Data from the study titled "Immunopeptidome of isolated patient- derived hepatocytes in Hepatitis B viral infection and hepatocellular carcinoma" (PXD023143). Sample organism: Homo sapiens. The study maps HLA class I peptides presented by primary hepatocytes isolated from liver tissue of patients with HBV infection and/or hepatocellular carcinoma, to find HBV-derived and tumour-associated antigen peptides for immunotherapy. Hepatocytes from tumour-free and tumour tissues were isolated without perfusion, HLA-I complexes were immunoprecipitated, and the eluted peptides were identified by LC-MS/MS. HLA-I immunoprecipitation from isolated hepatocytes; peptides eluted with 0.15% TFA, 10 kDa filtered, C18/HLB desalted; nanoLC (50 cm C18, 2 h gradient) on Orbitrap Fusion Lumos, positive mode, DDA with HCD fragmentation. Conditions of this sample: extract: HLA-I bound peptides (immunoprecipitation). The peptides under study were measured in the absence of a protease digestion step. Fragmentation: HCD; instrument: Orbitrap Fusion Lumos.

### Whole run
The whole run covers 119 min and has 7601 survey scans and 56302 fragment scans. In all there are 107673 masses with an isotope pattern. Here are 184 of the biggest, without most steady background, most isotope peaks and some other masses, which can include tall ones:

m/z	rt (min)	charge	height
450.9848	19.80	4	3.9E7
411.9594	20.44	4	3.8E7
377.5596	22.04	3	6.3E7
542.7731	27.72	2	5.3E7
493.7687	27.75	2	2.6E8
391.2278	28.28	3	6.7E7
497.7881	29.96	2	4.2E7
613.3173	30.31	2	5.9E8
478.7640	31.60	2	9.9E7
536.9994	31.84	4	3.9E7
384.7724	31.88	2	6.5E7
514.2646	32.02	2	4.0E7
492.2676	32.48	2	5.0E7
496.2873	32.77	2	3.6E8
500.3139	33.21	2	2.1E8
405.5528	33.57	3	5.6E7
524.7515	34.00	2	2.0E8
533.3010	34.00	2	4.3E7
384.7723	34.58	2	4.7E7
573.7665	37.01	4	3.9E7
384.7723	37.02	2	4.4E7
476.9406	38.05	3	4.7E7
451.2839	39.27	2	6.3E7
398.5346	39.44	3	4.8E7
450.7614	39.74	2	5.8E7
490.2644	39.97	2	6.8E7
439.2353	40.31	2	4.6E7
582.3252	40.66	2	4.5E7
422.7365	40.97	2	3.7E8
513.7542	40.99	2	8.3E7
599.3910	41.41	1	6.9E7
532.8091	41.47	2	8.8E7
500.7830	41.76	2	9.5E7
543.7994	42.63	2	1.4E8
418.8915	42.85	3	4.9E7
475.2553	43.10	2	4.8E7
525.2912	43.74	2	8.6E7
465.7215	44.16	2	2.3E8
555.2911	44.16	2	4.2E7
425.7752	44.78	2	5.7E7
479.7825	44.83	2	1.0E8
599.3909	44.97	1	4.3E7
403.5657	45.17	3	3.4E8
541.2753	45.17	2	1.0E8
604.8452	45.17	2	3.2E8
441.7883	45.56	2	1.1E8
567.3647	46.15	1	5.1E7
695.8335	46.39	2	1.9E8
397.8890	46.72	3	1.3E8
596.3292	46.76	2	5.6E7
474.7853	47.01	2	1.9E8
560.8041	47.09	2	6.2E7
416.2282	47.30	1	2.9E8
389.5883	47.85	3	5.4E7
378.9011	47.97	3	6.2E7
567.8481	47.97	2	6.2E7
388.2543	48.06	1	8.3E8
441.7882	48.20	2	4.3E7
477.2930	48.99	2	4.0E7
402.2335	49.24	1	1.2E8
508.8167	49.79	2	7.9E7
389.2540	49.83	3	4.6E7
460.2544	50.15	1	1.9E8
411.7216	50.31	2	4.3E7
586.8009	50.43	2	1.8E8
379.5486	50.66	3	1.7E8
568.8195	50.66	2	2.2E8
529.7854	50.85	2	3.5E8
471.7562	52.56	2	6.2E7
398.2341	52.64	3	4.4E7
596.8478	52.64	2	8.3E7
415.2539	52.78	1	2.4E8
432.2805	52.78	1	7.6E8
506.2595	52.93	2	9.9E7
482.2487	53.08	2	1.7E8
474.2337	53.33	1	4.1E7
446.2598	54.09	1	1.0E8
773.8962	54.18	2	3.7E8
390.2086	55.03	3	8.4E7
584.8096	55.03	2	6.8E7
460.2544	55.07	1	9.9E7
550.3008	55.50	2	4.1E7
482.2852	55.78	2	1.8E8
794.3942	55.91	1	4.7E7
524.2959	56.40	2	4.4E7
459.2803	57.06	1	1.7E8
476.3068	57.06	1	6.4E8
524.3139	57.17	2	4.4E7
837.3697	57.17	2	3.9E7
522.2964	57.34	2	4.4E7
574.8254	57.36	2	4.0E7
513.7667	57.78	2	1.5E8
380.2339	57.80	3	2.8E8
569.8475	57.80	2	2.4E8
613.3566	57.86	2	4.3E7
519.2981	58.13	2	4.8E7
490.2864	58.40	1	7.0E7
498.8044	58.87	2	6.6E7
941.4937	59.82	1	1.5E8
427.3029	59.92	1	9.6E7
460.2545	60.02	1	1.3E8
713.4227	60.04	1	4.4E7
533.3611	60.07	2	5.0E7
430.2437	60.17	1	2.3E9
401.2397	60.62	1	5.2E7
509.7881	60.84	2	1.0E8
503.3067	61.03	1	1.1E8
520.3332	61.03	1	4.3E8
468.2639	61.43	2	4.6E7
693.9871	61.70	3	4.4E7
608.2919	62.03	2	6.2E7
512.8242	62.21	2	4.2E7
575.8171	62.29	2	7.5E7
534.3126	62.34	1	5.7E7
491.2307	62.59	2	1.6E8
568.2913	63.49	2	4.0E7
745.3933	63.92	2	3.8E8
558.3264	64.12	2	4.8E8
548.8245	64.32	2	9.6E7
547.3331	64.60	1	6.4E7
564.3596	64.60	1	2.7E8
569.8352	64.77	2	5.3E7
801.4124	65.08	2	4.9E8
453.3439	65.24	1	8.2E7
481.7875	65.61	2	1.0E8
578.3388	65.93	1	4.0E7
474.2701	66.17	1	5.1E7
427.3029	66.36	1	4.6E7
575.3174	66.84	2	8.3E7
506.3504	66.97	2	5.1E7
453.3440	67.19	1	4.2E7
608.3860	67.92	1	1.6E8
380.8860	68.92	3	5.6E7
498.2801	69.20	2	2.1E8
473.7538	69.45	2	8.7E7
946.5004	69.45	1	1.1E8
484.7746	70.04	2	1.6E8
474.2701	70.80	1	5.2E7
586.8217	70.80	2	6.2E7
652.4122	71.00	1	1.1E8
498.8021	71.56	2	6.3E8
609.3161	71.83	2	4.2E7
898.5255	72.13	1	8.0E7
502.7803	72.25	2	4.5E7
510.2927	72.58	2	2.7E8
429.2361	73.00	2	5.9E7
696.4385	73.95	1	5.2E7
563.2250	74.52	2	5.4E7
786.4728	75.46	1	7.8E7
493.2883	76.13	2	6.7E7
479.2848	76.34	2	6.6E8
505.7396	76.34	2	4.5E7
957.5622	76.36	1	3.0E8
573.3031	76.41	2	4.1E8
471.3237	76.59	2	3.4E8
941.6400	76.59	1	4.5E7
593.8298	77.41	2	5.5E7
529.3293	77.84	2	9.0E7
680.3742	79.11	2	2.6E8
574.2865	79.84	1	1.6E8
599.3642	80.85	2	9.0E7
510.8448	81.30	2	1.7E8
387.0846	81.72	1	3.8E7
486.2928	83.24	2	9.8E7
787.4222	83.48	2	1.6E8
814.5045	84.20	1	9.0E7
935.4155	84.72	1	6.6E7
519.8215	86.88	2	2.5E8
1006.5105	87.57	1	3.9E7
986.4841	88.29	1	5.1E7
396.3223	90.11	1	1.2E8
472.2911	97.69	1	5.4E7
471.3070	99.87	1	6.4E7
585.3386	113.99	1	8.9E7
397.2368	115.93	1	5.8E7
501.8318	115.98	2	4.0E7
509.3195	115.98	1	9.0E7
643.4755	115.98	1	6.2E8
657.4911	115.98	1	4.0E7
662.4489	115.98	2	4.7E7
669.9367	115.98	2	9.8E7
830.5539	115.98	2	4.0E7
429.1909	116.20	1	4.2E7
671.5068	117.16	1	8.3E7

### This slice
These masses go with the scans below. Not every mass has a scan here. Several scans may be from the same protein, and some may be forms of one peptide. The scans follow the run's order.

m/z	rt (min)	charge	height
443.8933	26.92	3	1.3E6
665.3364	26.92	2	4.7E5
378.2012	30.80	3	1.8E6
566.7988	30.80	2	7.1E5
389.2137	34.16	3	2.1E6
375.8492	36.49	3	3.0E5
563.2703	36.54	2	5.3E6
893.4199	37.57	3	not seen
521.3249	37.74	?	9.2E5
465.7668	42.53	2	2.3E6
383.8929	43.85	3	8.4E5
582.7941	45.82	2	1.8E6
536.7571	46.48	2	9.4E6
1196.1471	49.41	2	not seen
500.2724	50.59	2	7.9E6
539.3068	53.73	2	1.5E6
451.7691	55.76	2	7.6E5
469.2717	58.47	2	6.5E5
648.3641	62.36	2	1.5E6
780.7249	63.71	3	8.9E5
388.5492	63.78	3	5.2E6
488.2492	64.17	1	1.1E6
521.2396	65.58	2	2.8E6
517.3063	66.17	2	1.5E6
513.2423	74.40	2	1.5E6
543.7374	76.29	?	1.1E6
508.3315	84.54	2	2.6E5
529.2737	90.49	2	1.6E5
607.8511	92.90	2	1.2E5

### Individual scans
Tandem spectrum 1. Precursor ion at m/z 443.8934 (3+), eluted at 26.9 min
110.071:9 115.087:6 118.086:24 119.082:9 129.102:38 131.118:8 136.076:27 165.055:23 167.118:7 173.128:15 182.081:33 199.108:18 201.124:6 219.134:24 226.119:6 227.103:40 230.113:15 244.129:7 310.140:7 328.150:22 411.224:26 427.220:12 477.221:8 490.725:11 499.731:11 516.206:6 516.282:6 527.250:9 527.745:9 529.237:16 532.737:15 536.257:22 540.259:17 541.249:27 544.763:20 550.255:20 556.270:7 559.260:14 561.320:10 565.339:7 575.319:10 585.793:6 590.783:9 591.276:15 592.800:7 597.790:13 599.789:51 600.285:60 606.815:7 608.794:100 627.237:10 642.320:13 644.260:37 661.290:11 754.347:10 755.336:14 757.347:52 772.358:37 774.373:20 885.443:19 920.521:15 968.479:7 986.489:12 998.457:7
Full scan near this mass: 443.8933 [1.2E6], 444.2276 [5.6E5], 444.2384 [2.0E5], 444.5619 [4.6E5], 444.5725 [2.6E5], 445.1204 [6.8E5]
Top candidate: IQREDDKPETV
Confidence: 99%
Protein: GTP:AMP phosphotransferase AK3, mitochondrial (AK3, Q9UIJ7)
Annotation: 118.086 -> y1, 201.124 -> y2-H2O, 219.134 -> y2, 310.140 -> PET-H2O internal, 328.150 -> PET internal, 427.220 -> y4-H2O, 516.206 -> REDD internal, 529.237 -> QRED internal, 544.763 -> y9++, 556.270 -> b9++, 597.790 -> b10-H2O++, 599.789 -> y10-H2O++, 600.285 -> y10-NH3++, 608.794 -> y10++, 642.320 -> b5, 757.347 -> b6, 885.443 -> b7

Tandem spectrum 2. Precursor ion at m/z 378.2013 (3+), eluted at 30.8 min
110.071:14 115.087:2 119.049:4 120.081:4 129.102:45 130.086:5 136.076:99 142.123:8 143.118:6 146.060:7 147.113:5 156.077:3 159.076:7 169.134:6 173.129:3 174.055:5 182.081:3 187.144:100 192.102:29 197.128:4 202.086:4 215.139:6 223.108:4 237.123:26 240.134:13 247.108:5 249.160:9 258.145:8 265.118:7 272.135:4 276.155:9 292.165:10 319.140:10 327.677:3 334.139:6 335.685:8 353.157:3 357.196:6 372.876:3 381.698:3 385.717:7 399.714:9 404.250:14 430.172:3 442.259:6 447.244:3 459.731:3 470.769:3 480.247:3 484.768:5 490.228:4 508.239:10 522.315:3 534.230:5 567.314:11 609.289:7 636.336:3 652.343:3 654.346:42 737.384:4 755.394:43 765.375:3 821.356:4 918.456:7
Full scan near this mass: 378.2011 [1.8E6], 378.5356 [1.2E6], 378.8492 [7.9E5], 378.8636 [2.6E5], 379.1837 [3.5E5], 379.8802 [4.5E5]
Top candidate: TIYTSYKEK
Confidence: 99%
Protein: Signal peptidase complex subunit 2 (SPCS2, Q15005)
Annotation: 129.102 -> y1-H2O, 130.086 -> y1-NH3, 136.076 -> immonium Y, 147.113 -> y1, 187.144 -> a2, 197.128 -> b2-H2O, 215.139 -> b2, 237.123 -> YT-CO internal, 247.108 -> YT-H2O internal, 258.145 -> y2-H2O, 265.118 -> YT internal, 276.155 -> y2, 292.165 -> YK internal, 327.677 -> y5++, 404.250 -> y3, 459.731 -> y7++, 480.247 -> TSYK internal, 508.239 -> SYKE internal, 567.314 -> y4, 636.336 -> y5-H2O, 654.346 -> y5, 737.384 -> y6-H2O, 755.394 -> y6, 918.456 -> y7

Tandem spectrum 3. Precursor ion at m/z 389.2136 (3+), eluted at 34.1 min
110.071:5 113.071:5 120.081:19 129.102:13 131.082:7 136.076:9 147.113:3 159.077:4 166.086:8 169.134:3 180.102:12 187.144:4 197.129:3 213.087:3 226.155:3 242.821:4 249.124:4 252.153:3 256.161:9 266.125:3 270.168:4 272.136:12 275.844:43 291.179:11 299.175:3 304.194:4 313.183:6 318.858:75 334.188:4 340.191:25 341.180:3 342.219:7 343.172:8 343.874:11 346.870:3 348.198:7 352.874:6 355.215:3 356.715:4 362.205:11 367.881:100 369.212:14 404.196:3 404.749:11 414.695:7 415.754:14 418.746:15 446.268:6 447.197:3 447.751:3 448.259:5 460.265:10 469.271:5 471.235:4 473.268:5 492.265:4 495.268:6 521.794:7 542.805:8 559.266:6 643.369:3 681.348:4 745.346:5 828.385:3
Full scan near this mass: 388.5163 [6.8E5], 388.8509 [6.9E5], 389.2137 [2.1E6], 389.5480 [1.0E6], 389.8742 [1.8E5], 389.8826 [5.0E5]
Top candidate: RDAVRRVM[Oxidation]F
Confidence: 80%
Protein: RNA-binding protein 6 (RBM6, P78332), if the peptide is right
Annotation: 120.081 -> immonium F, 166.086 -> y1, 249.124 -> y2-CH4SO, 272.136 -> b2, 343.172 -> b3, 367.881 -> precursor-CH4SO+++, 369.212 -> b6-NH3++, 415.754 -> y7-CH4SO++, 418.746 -> b7-NH3++, 447.751 -> y7++, 492.265 -> b8-NH3++

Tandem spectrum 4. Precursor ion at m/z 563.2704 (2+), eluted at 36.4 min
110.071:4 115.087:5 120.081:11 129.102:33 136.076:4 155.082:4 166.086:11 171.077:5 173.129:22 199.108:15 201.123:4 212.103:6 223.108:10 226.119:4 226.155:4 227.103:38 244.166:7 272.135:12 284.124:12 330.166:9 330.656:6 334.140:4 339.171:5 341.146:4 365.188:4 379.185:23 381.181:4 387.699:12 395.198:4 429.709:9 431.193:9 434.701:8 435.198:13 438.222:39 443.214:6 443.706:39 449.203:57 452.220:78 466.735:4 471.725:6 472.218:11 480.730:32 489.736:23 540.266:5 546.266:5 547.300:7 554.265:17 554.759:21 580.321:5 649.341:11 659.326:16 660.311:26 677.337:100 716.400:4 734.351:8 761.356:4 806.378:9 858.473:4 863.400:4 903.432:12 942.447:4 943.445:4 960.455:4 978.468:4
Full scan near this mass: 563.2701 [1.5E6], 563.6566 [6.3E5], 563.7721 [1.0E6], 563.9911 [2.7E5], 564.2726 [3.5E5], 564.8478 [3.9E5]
Top candidate: RDYKNPEGF
Confidence: 99%
Protein: Flavin-containing monooxygenase 5 (FMO5, P49326)
Annotation: 120.081 -> immonium F, 136.076 -> immonium Y, 166.086 -> y1, 199.108 -> PE-CO internal, 212.103 -> NP internal, 223.108 -> y2, 227.103 -> PE internal, 272.135 -> b2, 284.124 -> PEG internal, 330.166 -> b5-H2O++, 330.656 -> b5-NH3++, 334.140 -> y3-H2O, 339.171 -> b5++, 341.146 -> NPE internal, 379.185 -> b6-NH3++, 387.699 -> b6++, 431.193 -> y4-H2O, 435.198 -> b3, 443.214 -> b7-H2O++, 443.706 -> b7-NH3++, 449.203 -> y4, 452.220 -> b7++, 471.725 -> b8-H2O++, 472.218 -> b8-NH3++, 480.730 -> b8++, 546.266 -> b4-NH3, 554.265 -> precursor-H2O++, 554.759 -> precursor-NH3++, 649.341 -> a5, 659.326 -> b5-H2O, 660.311 -> b5-NH3, 677.337 -> b5, 903.432 -> b7, 942.447 -> b8-H2O, 943.445 -> b8-H2O isotope, 960.455 -> b8

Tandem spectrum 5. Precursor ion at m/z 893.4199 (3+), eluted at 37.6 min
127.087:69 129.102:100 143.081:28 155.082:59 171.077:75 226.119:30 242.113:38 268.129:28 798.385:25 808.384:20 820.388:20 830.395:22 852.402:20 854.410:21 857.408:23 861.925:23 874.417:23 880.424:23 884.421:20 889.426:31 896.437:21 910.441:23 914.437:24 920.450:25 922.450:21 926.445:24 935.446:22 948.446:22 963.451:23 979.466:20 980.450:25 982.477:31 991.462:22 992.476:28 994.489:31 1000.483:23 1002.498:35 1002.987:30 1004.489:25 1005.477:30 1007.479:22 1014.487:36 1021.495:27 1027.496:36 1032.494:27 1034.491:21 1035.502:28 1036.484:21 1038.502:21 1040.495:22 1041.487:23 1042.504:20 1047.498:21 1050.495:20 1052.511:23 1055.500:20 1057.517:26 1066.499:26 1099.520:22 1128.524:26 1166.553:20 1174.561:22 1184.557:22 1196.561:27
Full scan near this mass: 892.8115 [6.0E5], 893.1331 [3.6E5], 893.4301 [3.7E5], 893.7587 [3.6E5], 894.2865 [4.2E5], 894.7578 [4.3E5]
Top candidate: unidentified

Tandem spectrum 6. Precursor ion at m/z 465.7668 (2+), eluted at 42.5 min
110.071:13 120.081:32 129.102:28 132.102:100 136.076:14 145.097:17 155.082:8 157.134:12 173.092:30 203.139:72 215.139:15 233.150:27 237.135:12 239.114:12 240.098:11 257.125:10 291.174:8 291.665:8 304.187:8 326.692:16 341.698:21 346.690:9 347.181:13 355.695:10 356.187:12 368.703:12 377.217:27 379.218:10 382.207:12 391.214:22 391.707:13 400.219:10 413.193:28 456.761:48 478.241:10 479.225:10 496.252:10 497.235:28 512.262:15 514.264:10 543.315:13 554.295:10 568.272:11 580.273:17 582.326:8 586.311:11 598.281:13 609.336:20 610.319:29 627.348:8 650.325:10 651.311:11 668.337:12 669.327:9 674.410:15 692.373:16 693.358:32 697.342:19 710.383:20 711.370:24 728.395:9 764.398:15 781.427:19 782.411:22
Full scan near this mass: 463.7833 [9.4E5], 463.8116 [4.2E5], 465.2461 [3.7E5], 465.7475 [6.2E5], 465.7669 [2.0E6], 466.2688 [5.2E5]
Top candidate: QQKEITAL
Confidence: 99%
Protein: Butyrophilin subfamily 3 member A2 (BTN3A2, P78410)
Annotation: 132.102 -> y1, 145.097 -> TA-CO internal, 155.082 -> TA-H2O internal, 173.092 -> TA internal, 203.139 -> y2, 215.139 -> IT internal, 239.114 -> b2-H2O, 240.098 -> b2-NH3, 257.125 -> b2, 304.187 -> y3, 355.695 -> b6-H2O++, 356.187 -> b6-NH3++, 391.214 -> b7-H2O++, 391.707 -> b7-NH3++, 400.219 -> b7++, 456.761 -> precursor-H2O++, 496.252 -> b4-H2O, 497.235 -> b4-NH3, 514.264 -> b4, 609.336 -> b5-H2O, 610.319 -> b5-NH3, 627.348 -> b5, 674.410 -> y6, 710.383 -> b6-H2O, 711.370 -> b6-NH3, 728.395 -> b6, 781.427 -> b7-H2O, 782.411 -> b7-NH3

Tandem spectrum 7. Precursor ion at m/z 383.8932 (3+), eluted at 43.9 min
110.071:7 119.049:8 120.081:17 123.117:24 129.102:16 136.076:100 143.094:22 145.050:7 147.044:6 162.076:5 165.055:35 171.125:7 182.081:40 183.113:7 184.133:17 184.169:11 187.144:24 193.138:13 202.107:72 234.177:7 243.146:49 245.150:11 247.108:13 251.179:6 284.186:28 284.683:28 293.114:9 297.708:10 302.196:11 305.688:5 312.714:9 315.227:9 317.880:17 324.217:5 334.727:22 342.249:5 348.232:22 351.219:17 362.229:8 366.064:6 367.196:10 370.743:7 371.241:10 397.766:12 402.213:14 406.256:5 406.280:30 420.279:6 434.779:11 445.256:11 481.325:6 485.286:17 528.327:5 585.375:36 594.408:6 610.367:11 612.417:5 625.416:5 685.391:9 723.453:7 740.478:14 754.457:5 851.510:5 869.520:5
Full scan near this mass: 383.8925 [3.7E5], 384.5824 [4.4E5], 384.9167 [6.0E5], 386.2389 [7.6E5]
Top candidate: TLRKIQVEY
Confidence: 99%
Protein: Phosphatidylinositol 4-phosphate 3-kinase C2 domain-containing subunit alpha (PIK3C2A, O00443)
Annotation: 136.076 -> immonium Y, 182.081 -> y1, 187.144 -> a2, 293.114 -> y2-H2O, 297.708 -> b5-H2O++, 362.229 -> b6-NH3++, 370.743 -> b6++, 371.241 -> b3, 420.279 -> b7++, 481.325 -> b4-H2O, 594.408 -> b5-H2O, 612.417 -> b5, 723.453 -> b6-NH3, 740.478 -> b6

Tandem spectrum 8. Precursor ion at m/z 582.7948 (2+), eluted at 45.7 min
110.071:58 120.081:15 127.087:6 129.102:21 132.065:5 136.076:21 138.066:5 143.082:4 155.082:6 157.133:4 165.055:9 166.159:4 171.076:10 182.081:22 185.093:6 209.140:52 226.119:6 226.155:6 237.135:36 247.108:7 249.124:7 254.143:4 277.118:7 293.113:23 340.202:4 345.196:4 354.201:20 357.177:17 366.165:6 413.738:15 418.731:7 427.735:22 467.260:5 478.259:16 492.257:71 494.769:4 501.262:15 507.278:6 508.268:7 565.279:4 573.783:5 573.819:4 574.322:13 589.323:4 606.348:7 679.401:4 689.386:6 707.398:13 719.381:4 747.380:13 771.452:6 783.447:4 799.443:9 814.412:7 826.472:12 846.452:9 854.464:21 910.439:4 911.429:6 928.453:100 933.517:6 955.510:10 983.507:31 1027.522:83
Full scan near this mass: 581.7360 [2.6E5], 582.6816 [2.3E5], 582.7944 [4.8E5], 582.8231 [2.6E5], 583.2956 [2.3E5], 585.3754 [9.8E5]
Top candidate: HVNRVTFEY
Confidence: 99%
Protein: Corticotropin-releasing factor-binding protein (CRHBP, P24387)
Annotation: 110.071 -> immonium H, 120.081 -> immonium F, 136.076 -> immonium Y, 182.081 -> y1, 209.140 -> a2, 237.135 -> b2, 249.124 -> TF internal, 254.143 -> b4++, 277.118 -> FE internal, 293.113 -> y2-H2O, 345.196 -> b6-H2O++, 354.201 -> b6++, 418.731 -> b7-H2O++, 427.735 -> b7++, 492.257 -> b8++, 507.278 -> b4, 573.783 -> precursor-H2O++, 589.323 -> b5-NH3, 606.348 -> b5, 679.401 -> a6, 689.386 -> b6-H2O, 707.398 -> b6, 814.412 -> y6, 826.472 -> a7, 854.464 -> b7, 910.439 -> y7-H2O, 911.429 -> y7-NH3, 928.453 -> y7, 955.510 -> a8, 983.507 -> b8, 1027.522 -> y8

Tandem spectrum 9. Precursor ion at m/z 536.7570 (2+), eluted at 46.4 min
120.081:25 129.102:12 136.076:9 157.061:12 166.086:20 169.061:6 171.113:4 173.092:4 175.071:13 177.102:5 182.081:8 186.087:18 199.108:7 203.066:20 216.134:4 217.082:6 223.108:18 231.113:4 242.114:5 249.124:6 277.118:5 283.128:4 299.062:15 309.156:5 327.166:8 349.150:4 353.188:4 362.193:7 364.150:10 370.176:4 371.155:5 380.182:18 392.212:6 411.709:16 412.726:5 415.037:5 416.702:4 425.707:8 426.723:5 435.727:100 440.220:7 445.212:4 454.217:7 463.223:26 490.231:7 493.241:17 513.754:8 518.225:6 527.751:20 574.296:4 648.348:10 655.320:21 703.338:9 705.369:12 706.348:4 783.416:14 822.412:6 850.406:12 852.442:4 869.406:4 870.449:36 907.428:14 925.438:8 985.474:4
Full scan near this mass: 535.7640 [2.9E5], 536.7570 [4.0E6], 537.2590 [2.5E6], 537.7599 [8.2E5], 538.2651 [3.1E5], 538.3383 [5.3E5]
Top candidate: SDSKREFGF
Confidence: 99%
Protein: Ankyrin repeat and SAM domain-containing protein 4B (ANKS4B, Q8N8V4)
Annotation: 120.081 -> immonium F, 166.086 -> y1, 175.071 -> a2, 203.066 -> b2, 216.134 -> SK internal, 223.108 -> y2, 249.124 -> EF-CO internal, 277.118 -> EF internal, 370.176 -> y3, 392.212 -> y6++, 416.702 -> b7-H2O++, 425.707 -> b7++, 426.723 -> y7-H2O++, 435.727 -> y7++, 445.212 -> b8-H2O++, 454.217 -> b8++, 493.241 -> y8++, 527.751 -> precursor-H2O++, 574.296 -> b5, 655.320 -> y5, 703.338 -> b6, 783.416 -> y6, 822.412 -> a7, 850.406 -> b7, 852.442 -> y7-H2O, 870.449 -> y7, 907.428 -> b8, 985.474 -> y8

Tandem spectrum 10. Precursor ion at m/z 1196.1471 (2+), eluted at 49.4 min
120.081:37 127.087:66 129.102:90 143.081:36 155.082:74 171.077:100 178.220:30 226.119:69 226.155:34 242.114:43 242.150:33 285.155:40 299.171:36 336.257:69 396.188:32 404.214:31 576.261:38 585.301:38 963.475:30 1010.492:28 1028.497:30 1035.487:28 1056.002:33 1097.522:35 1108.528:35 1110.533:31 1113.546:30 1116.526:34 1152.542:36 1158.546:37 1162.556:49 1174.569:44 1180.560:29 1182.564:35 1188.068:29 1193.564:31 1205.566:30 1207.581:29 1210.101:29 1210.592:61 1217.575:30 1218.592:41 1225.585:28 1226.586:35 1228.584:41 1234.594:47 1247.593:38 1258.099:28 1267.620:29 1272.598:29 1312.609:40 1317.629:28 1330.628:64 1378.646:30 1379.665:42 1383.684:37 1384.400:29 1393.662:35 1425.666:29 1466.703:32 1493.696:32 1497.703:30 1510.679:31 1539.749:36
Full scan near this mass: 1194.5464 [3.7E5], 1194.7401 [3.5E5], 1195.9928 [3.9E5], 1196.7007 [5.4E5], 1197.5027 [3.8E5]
Top candidate: none found

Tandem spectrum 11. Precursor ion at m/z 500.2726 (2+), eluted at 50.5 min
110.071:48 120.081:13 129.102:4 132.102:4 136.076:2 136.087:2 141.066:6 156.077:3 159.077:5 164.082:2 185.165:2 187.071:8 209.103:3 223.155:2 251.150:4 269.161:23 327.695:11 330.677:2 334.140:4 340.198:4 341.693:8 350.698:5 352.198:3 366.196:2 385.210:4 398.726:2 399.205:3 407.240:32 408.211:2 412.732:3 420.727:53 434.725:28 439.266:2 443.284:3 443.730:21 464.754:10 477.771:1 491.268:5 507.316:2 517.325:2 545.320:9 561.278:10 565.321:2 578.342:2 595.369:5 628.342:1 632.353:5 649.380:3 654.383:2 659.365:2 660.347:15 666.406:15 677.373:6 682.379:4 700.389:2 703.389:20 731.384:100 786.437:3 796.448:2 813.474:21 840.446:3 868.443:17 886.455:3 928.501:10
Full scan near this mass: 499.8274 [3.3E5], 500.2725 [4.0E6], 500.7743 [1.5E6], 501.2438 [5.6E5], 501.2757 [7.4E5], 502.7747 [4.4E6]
Top candidate: ADFARVAHL
Confidence: 99%
Protein: Protein THEM6 (THEM6, Q8WUY1)
Annotation: 110.071 -> immonium H, 120.081 -> immonium F, 132.102 -> y1, 159.077 -> a2, 187.071 -> b2, 209.103 -> AH internal, 251.150 -> y2-H2O, 269.161 -> y2, 330.677 -> b6++, 334.140 -> b3, 340.198 -> y3, 366.196 -> b7++, 398.726 -> y7-NH3++, 407.240 -> y7++, 434.725 -> b8++, 439.266 -> y4, 464.754 -> y8++, 491.268 -> precursor-H2O++, 561.278 -> b5, 578.342 -> y5-NH3, 595.369 -> y5, 632.353 -> a6, 649.380 -> y6-NH3, 660.347 -> b6, 666.406 -> y6, 703.389 -> a7, 731.384 -> b7, 796.448 -> y7-NH3, 813.474 -> y7, 840.446 -> a8, 868.443 -> b8, 928.501 -> y8

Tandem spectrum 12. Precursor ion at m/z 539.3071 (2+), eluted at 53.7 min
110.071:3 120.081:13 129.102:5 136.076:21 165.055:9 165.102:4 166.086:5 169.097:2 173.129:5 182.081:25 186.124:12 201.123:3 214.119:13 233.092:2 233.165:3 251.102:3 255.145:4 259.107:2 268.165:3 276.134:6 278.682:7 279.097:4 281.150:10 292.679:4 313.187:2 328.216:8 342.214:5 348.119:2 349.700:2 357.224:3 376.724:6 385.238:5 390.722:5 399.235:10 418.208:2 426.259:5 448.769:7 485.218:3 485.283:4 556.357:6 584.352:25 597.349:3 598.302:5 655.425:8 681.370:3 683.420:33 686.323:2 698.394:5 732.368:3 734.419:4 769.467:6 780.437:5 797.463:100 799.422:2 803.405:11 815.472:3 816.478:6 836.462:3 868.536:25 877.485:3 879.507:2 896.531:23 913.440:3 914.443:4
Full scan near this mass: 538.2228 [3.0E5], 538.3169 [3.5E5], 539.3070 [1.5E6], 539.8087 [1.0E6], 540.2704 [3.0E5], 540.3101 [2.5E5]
Top candidate: SLRQVVNVY
Confidence: 99%
Protein: Butyrophilin subfamily 3 member A2 (BTN3A2, P78410) (or a close relative)
Annotation: 136.076 -> immonium Y, 173.129 -> a2, 182.081 -> y1, 186.124 -> VN-CO internal, 201.123 -> b2, 214.119 -> VN internal, 281.150 -> y2, 292.679 -> b5++, 313.187 -> VVN internal, 342.214 -> b6++, 357.224 -> b3, 390.722 -> b7-NH3++, 399.235 -> b7++, 448.769 -> b8++, 485.283 -> b4, 556.357 -> a5, 584.352 -> b5, 655.425 -> a6, 683.420 -> b6, 769.467 -> a7, 780.437 -> b7-NH3, 797.463 -> b7, 868.536 -> a8, 877.485 -> y7, 879.507 -> b8-NH3, 896.531 -> b8

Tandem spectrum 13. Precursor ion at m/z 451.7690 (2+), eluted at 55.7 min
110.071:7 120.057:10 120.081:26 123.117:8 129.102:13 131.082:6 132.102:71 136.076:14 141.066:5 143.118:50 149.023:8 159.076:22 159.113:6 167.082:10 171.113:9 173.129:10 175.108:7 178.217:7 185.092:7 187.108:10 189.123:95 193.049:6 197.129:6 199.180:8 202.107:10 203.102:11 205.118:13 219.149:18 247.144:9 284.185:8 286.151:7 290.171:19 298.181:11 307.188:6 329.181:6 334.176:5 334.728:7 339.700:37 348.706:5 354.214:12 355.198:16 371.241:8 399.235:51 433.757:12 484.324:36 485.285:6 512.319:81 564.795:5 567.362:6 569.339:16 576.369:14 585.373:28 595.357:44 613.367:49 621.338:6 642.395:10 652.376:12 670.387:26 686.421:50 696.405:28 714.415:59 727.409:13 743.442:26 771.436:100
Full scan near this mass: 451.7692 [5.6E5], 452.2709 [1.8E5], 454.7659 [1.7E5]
Top candidate: RELITTGL
Confidence: 99%
Protein: Reelin (RELN, P78509)
Annotation: 131.082 -> TG-CO internal, 132.102 -> y1, 141.066 -> TG-H2O internal, 159.076 -> TG internal, 171.113 -> y2-H2O, 175.108 -> TT-CO internal, 185.092 -> TT-H2O internal, 189.123 -> y2, 203.102 -> TT internal, 286.151 -> b2, 290.171 -> y3, 298.181 -> b5-H2O++, 307.188 -> b5++, 348.706 -> b6-H2O++, 371.241 -> a3, 399.235 -> b3, 484.324 -> a4, 512.319 -> b4, 585.373 -> a5, 595.357 -> b5-H2O, 613.367 -> b5, 686.421 -> a6, 696.405 -> b6-H2O, 714.415 -> b6, 743.442 -> a7, 771.436 -> b7

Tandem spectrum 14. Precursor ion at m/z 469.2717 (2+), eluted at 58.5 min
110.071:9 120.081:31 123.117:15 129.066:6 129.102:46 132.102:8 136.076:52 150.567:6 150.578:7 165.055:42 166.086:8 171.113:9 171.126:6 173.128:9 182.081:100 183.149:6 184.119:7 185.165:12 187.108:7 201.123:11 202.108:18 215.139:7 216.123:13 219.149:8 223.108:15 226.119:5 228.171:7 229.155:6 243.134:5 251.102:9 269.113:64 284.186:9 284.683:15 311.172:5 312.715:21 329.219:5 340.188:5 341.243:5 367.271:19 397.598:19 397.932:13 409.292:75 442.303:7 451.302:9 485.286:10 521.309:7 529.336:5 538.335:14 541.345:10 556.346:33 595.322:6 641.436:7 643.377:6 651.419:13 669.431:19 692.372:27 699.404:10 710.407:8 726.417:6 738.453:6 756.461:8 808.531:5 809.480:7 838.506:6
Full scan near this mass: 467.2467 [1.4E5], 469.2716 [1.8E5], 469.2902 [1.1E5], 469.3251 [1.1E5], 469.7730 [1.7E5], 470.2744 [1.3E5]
Top candidate: GAVKLSISY
Confidence: 99%
Protein: Phosphatidylinositol 4-phosphate 3-kinase C2 domain-containing subunit alpha (PIK3C2A, O00443)
Annotation: 129.066 -> b2, 136.076 -> immonium Y, 182.081 -> y1, 251.102 -> y2-H2O, 269.113 -> y2, 329.219 -> KLS internal, 442.303 -> KLSI internal, 451.302 -> b5-H2O, 538.335 -> b6-H2O, 556.346 -> b6, 641.436 -> a7, 651.419 -> b7-H2O, 669.431 -> b7, 710.407 -> y6, 738.453 -> b8-H2O, 756.461 -> b8, 809.480 -> y7

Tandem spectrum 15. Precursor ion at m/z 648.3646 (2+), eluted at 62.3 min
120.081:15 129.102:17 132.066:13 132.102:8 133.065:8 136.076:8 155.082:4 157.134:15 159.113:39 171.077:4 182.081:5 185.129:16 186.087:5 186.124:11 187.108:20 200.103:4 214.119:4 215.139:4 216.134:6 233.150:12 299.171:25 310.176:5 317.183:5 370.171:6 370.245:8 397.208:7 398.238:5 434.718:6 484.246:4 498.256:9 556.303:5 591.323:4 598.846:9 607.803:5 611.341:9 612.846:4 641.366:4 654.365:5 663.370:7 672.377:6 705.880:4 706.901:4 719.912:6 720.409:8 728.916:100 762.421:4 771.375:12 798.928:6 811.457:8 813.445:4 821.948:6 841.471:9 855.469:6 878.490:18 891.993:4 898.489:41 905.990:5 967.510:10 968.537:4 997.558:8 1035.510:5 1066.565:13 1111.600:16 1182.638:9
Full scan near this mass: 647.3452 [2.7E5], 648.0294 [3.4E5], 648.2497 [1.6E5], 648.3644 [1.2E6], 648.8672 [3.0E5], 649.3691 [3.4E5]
Top candidate: LANVSTVLTSKY
Confidence: 99%
Protein: Hemoglobin subunit alpha (HBA, P01966, Bos taurus) (or a close relative), a common contaminant
Annotation: 136.076 -> immonium Y, 157.134 -> a2, 182.081 -> y1, 185.129 -> b2, 299.171 -> b3, 310.176 -> y2, 317.183 -> TSK internal, 370.245 -> a4, 397.208 -> y3, 398.238 -> b4, 498.256 -> y4, 556.303 -> y10++, 611.341 -> y5, 811.457 -> y7, 898.489 -> y8, 968.537 -> b10-H2O, 997.558 -> y9, 1111.600 -> y10, 1182.638 -> y11

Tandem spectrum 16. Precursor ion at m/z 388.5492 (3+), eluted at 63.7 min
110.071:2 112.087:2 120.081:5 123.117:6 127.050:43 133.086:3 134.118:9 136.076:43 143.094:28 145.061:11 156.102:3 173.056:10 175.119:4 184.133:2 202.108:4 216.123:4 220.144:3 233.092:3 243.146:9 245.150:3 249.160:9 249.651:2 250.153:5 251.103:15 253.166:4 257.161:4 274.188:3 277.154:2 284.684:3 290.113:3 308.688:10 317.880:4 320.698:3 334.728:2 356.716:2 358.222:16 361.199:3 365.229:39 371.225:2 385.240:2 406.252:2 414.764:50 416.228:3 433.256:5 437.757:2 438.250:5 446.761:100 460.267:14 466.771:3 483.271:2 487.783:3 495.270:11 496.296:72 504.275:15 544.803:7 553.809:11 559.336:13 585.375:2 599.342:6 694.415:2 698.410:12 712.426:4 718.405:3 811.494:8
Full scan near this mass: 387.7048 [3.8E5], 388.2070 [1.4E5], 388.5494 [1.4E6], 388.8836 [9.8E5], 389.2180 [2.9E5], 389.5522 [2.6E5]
Top candidate: GDYLRVWRV
Confidence: 99%
Protein: DDB1- and CUL4-associated factor 7 (DCAF7, P61962)
Annotation: 112.087 -> immonium R-NH3, 136.076 -> immonium Y, 145.061 -> a2, 173.056 -> b2, 249.160 -> YL-CO internal, 257.161 -> y2-NH3, 274.188 -> y2, 277.154 -> YL internal, 358.222 -> y5++, 406.252 -> y6-NH3++, 414.764 -> y6++, 433.256 -> YLR internal, 460.267 -> y3, 487.783 -> y7-NH3++, 496.296 -> y7++, 544.803 -> y8-H2O++, 553.809 -> y8++, 559.336 -> y4, 698.410 -> y5-NH3, 811.494 -> y6-NH3

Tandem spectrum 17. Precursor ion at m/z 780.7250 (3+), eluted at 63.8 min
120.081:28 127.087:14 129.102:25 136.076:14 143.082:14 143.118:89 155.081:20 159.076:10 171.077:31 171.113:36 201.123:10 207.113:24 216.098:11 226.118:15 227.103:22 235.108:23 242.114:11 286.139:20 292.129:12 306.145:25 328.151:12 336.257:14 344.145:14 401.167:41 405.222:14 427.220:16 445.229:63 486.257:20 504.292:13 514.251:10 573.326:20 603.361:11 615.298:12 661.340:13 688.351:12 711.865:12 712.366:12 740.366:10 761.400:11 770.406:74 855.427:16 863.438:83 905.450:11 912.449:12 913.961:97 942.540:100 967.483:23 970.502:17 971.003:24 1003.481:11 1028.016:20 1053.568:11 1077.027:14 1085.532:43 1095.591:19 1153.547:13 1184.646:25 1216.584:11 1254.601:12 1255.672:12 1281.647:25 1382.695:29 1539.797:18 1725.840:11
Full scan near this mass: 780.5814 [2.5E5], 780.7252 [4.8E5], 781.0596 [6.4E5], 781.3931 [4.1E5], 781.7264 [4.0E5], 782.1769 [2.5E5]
Top candidate: GIDDLTGEPLIQREDDKPETV
Confidence: 99%
Protein: GTP:AMP phosphotransferase AK3, mitochondrial (AK3, Q9UIJ7)
Annotation: 143.118 -> a2, 159.076 -> TG internal, 171.113 -> b2, 201.123 -> y2-H2O, 227.103 -> EP internal, 286.139 -> b3, 328.151 -> PET internal, 344.145 -> IDD internal, 401.167 -> b4, 427.220 -> y4-H2O, 445.229 -> y4, 486.257 -> a5, 514.251 -> b5, 573.326 -> y5, 615.298 -> b6, 688.351 -> y6, 761.400 -> y13-H2O++, 770.406 -> y13++, 863.438 -> y15++, 905.450 -> y16-NH3++, 913.961 -> y16++, 970.502 -> y17++, 971.003 -> y17++ isotope, 1028.016 -> y18++, 1077.027 -> y19-NH3++, 1085.532 -> y19++, 1216.584 -> y10, 1539.797 -> y13

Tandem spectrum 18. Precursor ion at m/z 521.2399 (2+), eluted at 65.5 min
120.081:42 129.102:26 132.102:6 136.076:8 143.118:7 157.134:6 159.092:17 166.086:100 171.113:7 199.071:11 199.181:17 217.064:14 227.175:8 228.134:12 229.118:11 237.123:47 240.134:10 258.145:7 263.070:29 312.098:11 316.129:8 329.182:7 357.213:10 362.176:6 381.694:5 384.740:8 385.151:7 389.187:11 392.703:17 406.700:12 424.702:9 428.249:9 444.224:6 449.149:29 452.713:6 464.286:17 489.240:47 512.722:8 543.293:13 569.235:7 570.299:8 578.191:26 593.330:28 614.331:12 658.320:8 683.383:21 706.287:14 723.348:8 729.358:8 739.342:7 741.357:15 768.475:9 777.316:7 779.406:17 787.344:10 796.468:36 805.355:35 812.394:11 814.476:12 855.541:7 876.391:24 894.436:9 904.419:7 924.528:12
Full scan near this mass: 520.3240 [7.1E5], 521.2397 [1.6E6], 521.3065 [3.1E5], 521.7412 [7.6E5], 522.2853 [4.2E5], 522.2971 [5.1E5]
Top candidate: M[Oxidation]DWEKVAF
Confidence: 99%
Protein: Nucleolar transcription factor 1 (UBTF, P17480)
Annotation: 120.081 -> immonium F, 143.118 -> VA-CO internal, 159.092 -> immonium W, 166.086 -> y1, 171.113 -> VA internal, 199.071 -> b2-CH4SO, 237.123 -> y2, 240.134 -> EK-H2O internal, 258.145 -> EK internal, 263.070 -> b2, 316.129 -> WE internal, 357.213 -> EKV internal, 381.694 -> y6-NH3++, 385.151 -> b3-CH4SO, 428.249 -> EKVA internal, 444.224 -> WEK internal, 449.149 -> b3, 464.286 -> y4, 489.240 -> precursor-CH4SO++, 512.722 -> precursor-NH3++, 543.293 -> WEKV internal, 578.191 -> b4, 593.330 -> y5, 706.287 -> b5, 741.357 -> b6-CH4SO, 779.406 -> y6, 787.344 -> b6-H2O, 805.355 -> b6, 812.394 -> b7-CH4SO, 876.391 -> b7, 894.436 -> y7

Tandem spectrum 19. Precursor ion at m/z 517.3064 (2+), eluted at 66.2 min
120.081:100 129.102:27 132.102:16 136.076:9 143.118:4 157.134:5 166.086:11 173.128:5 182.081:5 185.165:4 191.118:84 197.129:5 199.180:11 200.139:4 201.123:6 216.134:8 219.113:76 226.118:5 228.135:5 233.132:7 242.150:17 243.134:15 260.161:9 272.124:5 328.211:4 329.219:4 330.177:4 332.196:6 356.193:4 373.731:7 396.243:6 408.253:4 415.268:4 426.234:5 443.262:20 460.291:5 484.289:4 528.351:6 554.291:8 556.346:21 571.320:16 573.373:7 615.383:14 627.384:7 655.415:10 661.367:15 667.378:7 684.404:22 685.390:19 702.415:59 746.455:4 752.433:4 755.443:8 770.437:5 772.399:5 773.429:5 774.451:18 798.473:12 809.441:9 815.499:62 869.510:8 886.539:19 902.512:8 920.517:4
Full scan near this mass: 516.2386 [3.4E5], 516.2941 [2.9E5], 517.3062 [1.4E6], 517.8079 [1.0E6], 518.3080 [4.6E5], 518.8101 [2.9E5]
Top candidate: FAISKNIQL
Confidence: 99%
Protein: Myotubularin-related protein 10 (MTMR10, Q9NXD2)
Annotation: 120.081 -> immonium F, 132.102 -> y1, 173.128 -> IS-CO internal, 191.118 -> a2, 200.139 -> NI-CO internal, 201.123 -> IS internal, 216.134 -> SK internal, 219.113 -> b2, 228.135 -> NI internal, 242.150 -> y2-H2O, 243.134 -> y2-NH3, 260.161 -> y2, 329.219 -> ISK internal, 330.177 -> SKN internal, 332.196 -> b3, 356.193 -> NIQ internal, 408.253 -> y7++, 443.262 -> ISKN internal, 484.289 -> KNIQ internal, 615.383 -> y5, 661.367 -> b6, 684.404 -> y6-H2O, 685.390 -> y6-NH3, 702.415 -> y6, 746.455 -> a7, 774.451 -> b7, 798.473 -> y7-NH3, 815.499 -> y7, 869.510 -> y8-NH3, 886.539 -> y8, 902.512 -> b8

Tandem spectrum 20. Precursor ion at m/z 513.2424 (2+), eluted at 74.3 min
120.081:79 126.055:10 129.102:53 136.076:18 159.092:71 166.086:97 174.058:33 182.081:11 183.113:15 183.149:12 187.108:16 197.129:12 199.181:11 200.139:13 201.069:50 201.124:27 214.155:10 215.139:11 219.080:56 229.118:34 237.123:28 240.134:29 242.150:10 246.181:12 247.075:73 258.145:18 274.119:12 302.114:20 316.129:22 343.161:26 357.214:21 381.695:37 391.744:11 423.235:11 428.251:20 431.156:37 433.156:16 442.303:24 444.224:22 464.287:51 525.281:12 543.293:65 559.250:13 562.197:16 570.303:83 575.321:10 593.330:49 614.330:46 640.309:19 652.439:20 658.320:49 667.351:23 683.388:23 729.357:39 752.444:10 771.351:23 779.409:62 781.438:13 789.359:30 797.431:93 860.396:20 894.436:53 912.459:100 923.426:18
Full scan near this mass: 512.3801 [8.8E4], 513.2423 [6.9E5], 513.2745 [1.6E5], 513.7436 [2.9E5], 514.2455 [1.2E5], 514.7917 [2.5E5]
Against scan 18, the neutral mass is about 16.00 Da lighter. Shared peaks include that scan's y1, y2, y4, y5, y6 and y7. Moved by the same mass: scan 18's b2 to 247.075, b3 to 433.156, b4 to 562.197, b6 to 789.359, b7 to 860.396.
Top candidate: MDWEKVAF
Confidence: 99%
Protein: Nucleolar transcription factor 1 (UBTF, P17480)
Annotation: 120.081 -> immonium F, 159.092 -> immonium W, 166.086 -> y1, 219.080 -> a2, 237.123 -> y2, 247.075 -> b2, 357.214 -> EKV internal, 381.695 -> y6-NH3++, 428.251 -> EKVA internal, 431.156 -> DWE internal, 433.156 -> b3, 444.224 -> WEK internal, 464.287 -> y4, 543.293 -> WEKV internal, 559.250 -> DWEK internal, 562.197 -> b4, 575.321 -> y5-H2O, 593.330 -> y5, 771.351 -> b6-H2O, 779.409 -> y6, 789.359 -> b6, 860.396 -> b7, 894.436 -> y7

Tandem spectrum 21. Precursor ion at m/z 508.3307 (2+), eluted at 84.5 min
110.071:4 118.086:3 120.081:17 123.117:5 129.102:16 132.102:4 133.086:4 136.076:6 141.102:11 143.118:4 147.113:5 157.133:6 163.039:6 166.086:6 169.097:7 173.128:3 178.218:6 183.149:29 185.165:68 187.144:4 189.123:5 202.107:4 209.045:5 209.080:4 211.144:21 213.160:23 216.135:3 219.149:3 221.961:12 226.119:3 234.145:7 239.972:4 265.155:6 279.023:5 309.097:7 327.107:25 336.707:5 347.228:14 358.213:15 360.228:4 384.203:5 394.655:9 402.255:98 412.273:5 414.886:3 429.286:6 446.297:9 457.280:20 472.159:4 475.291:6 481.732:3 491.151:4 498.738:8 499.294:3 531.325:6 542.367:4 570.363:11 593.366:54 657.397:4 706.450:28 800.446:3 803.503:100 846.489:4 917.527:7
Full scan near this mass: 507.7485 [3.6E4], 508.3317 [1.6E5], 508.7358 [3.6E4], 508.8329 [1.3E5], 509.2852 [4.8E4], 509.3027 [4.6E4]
Top candidate: VLPLFVLSK
Confidence: 99%
Protein: Etoposide-induced protein 2.4 homolog (EI24, O14681)
Annotation: 120.081 -> immonium F, 129.102 -> y1-H2O, 147.113 -> y1, 183.149 -> LP-CO internal, 185.165 -> a2, 211.144 -> LP internal, 213.160 -> b2, 216.135 -> y2-H2O, 234.145 -> y2, 347.228 -> y3, 358.213 -> PLF internal, 360.228 -> LFV internal, 402.255 -> y7++, 446.297 -> y4, 457.280 -> PLFV internal, 542.367 -> a5, 570.363 -> b5, 593.366 -> y5, 657.397 -> PLFVLS internal, 706.450 -> y6, 803.503 -> y7

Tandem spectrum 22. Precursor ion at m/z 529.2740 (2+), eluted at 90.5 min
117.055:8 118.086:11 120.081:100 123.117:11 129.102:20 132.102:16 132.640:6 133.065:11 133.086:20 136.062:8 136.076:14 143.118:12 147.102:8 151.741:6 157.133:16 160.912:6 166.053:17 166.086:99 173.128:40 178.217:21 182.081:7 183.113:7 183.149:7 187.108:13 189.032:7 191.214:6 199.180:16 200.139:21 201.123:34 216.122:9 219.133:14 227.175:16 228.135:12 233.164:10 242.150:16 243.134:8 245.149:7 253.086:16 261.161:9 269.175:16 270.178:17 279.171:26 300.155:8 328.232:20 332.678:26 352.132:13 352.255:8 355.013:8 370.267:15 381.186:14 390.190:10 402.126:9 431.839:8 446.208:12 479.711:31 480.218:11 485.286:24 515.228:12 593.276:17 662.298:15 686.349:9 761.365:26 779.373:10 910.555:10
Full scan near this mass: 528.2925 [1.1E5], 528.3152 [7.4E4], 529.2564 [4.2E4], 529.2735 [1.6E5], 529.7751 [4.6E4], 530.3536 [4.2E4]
Top candidate: IQGM[Oxidation]FVSLF
Confidence: 99%
Protein: Etoposide-induced protein 2.4 homolog (EI24, O14681)
Annotation: 120.081 -> immonium F, 166.086 -> y1, 242.150 -> b2, 261.161 -> y2-H2O, 279.171 -> y2, 352.132 -> GM[Oxidation]F internal, 446.208 -> b4, 593.276 -> b5, 761.365 -> b7-H2O, 779.373 -> b7

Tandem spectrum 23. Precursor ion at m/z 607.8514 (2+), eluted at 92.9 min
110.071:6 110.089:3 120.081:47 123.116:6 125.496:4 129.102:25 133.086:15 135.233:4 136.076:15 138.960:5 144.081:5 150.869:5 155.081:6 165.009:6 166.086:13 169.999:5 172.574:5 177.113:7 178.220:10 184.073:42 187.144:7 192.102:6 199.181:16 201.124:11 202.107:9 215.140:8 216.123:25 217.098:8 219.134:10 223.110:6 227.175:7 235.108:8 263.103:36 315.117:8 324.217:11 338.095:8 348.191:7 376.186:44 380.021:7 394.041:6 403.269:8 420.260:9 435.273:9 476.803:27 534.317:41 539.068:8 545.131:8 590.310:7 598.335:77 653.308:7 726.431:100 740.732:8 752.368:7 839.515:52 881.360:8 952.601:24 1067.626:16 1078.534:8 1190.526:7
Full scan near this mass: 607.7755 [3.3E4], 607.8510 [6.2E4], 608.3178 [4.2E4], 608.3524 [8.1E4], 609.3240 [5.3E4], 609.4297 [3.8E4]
Top candidate: FDLLKYIRF
Confidence: 99%
Protein: Flavin-containing monooxygenase 5 (FMO5, P49326)
Annotation: 120.081 -> immonium F, 136.076 -> immonium Y, 166.086 -> y1, 199.181 -> LL-CO internal, 227.175 -> LL internal, 235.108 -> a2, 263.103 -> b2, 348.191 -> a3, 376.186 -> b3, 420.260 -> y6++, 435.273 -> y3, 476.803 -> y7++, 534.317 -> y8++, 598.335 -> y4, 726.431 -> y5, 839.515 -> y6, 952.601 -> y7, 1067.626 -> y8

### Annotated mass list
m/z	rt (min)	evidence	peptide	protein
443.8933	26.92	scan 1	IQREDDKPETV	AK3
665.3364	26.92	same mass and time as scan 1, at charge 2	IQREDDKPETV	AK3
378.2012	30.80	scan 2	TIYTSYKEK	SPCS2
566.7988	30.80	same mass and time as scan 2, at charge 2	TIYTSYKEK	SPCS2
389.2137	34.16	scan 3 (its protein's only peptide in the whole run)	RDAVRRVM[Oxidation]F (uncertain)	RBM6, if the peptide is right (rests on one peptide)
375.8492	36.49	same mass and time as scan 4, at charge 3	RDYKNPEGF	FMO5
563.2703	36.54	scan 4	RDYKNPEGF	FMO5
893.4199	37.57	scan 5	unknown	-
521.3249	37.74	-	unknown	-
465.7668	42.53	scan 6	QQKEITAL	BTN3A2
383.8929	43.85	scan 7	TLRKIQVEY	PIK3C2A
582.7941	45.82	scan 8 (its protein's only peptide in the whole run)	HVNRVTFEY	CRHBP (rests on one peptide)
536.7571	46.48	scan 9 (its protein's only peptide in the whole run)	SDSKREFGF	ANKS4B (rests on one peptide)
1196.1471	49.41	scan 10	unknown	-
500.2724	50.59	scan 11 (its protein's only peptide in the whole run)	ADFARVAHL	THEM6 (rests on one peptide)
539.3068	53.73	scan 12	SLRQVVNVY	BTN3A2 (or a close relative)
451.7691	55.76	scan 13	RELITTGL	RELN
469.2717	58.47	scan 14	GAVKLSISY	PIK3C2A
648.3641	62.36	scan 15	LANVSTVLTSKY	HBA of Bos taurus (or a close relative), a contaminant
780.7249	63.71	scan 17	GIDDLTGEPLIQREDDKPETV	AK3
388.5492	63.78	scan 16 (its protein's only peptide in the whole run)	GDYLRVWRV	DCAF7 (rests on one peptide)
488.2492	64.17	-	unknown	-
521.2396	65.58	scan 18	M[Oxidation]DWEKVAF	UBTF
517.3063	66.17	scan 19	FAISKNIQL	MTMR10
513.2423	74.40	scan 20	MDWEKVAF	UBTF
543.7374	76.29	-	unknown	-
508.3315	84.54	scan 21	VLPLFVLSK	EI24
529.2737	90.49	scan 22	IQGM[Oxidation]FVSLF	EI24
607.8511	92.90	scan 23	FDLLKYIRF	FMO5

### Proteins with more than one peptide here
- Scans 1 and 17: 2 peptides of GTP:AMP phosphotransferase AK3, mitochondrial (AK3, Q9UIJ7). These scans cover residues 149-169 of its 227 residues.
- Scans 4 and 23: 2 peptides of Flavin-containing monooxygenase 5 (FMO5, P49326). These scans cover residues 99-107 and 175-183 of its 533 residues.
- Scans 6 and 12: 2 peptides of Butyrophilin subfamily 3 member A2 (BTN3A2, P78410). These scans cover residues 71-79 and 273-280 of its 334 residues. 1 of the peptides could also come from a close relative.
- Scans 7 and 14: 2 peptides of Phosphatidylinositol 4-phosphate 3-kinase C2 domain-containing subunit alpha (PIK3C2A, O00443). These scans cover residues 1192-1200 and 1561-1569 of its 1686 residues.
- Scans 21 and 22: 2 peptides of Etoposide-induced protein 2.4 homolog (EI24, O14681). These scans cover residues 131-139 and 186-194 of its 340 residues.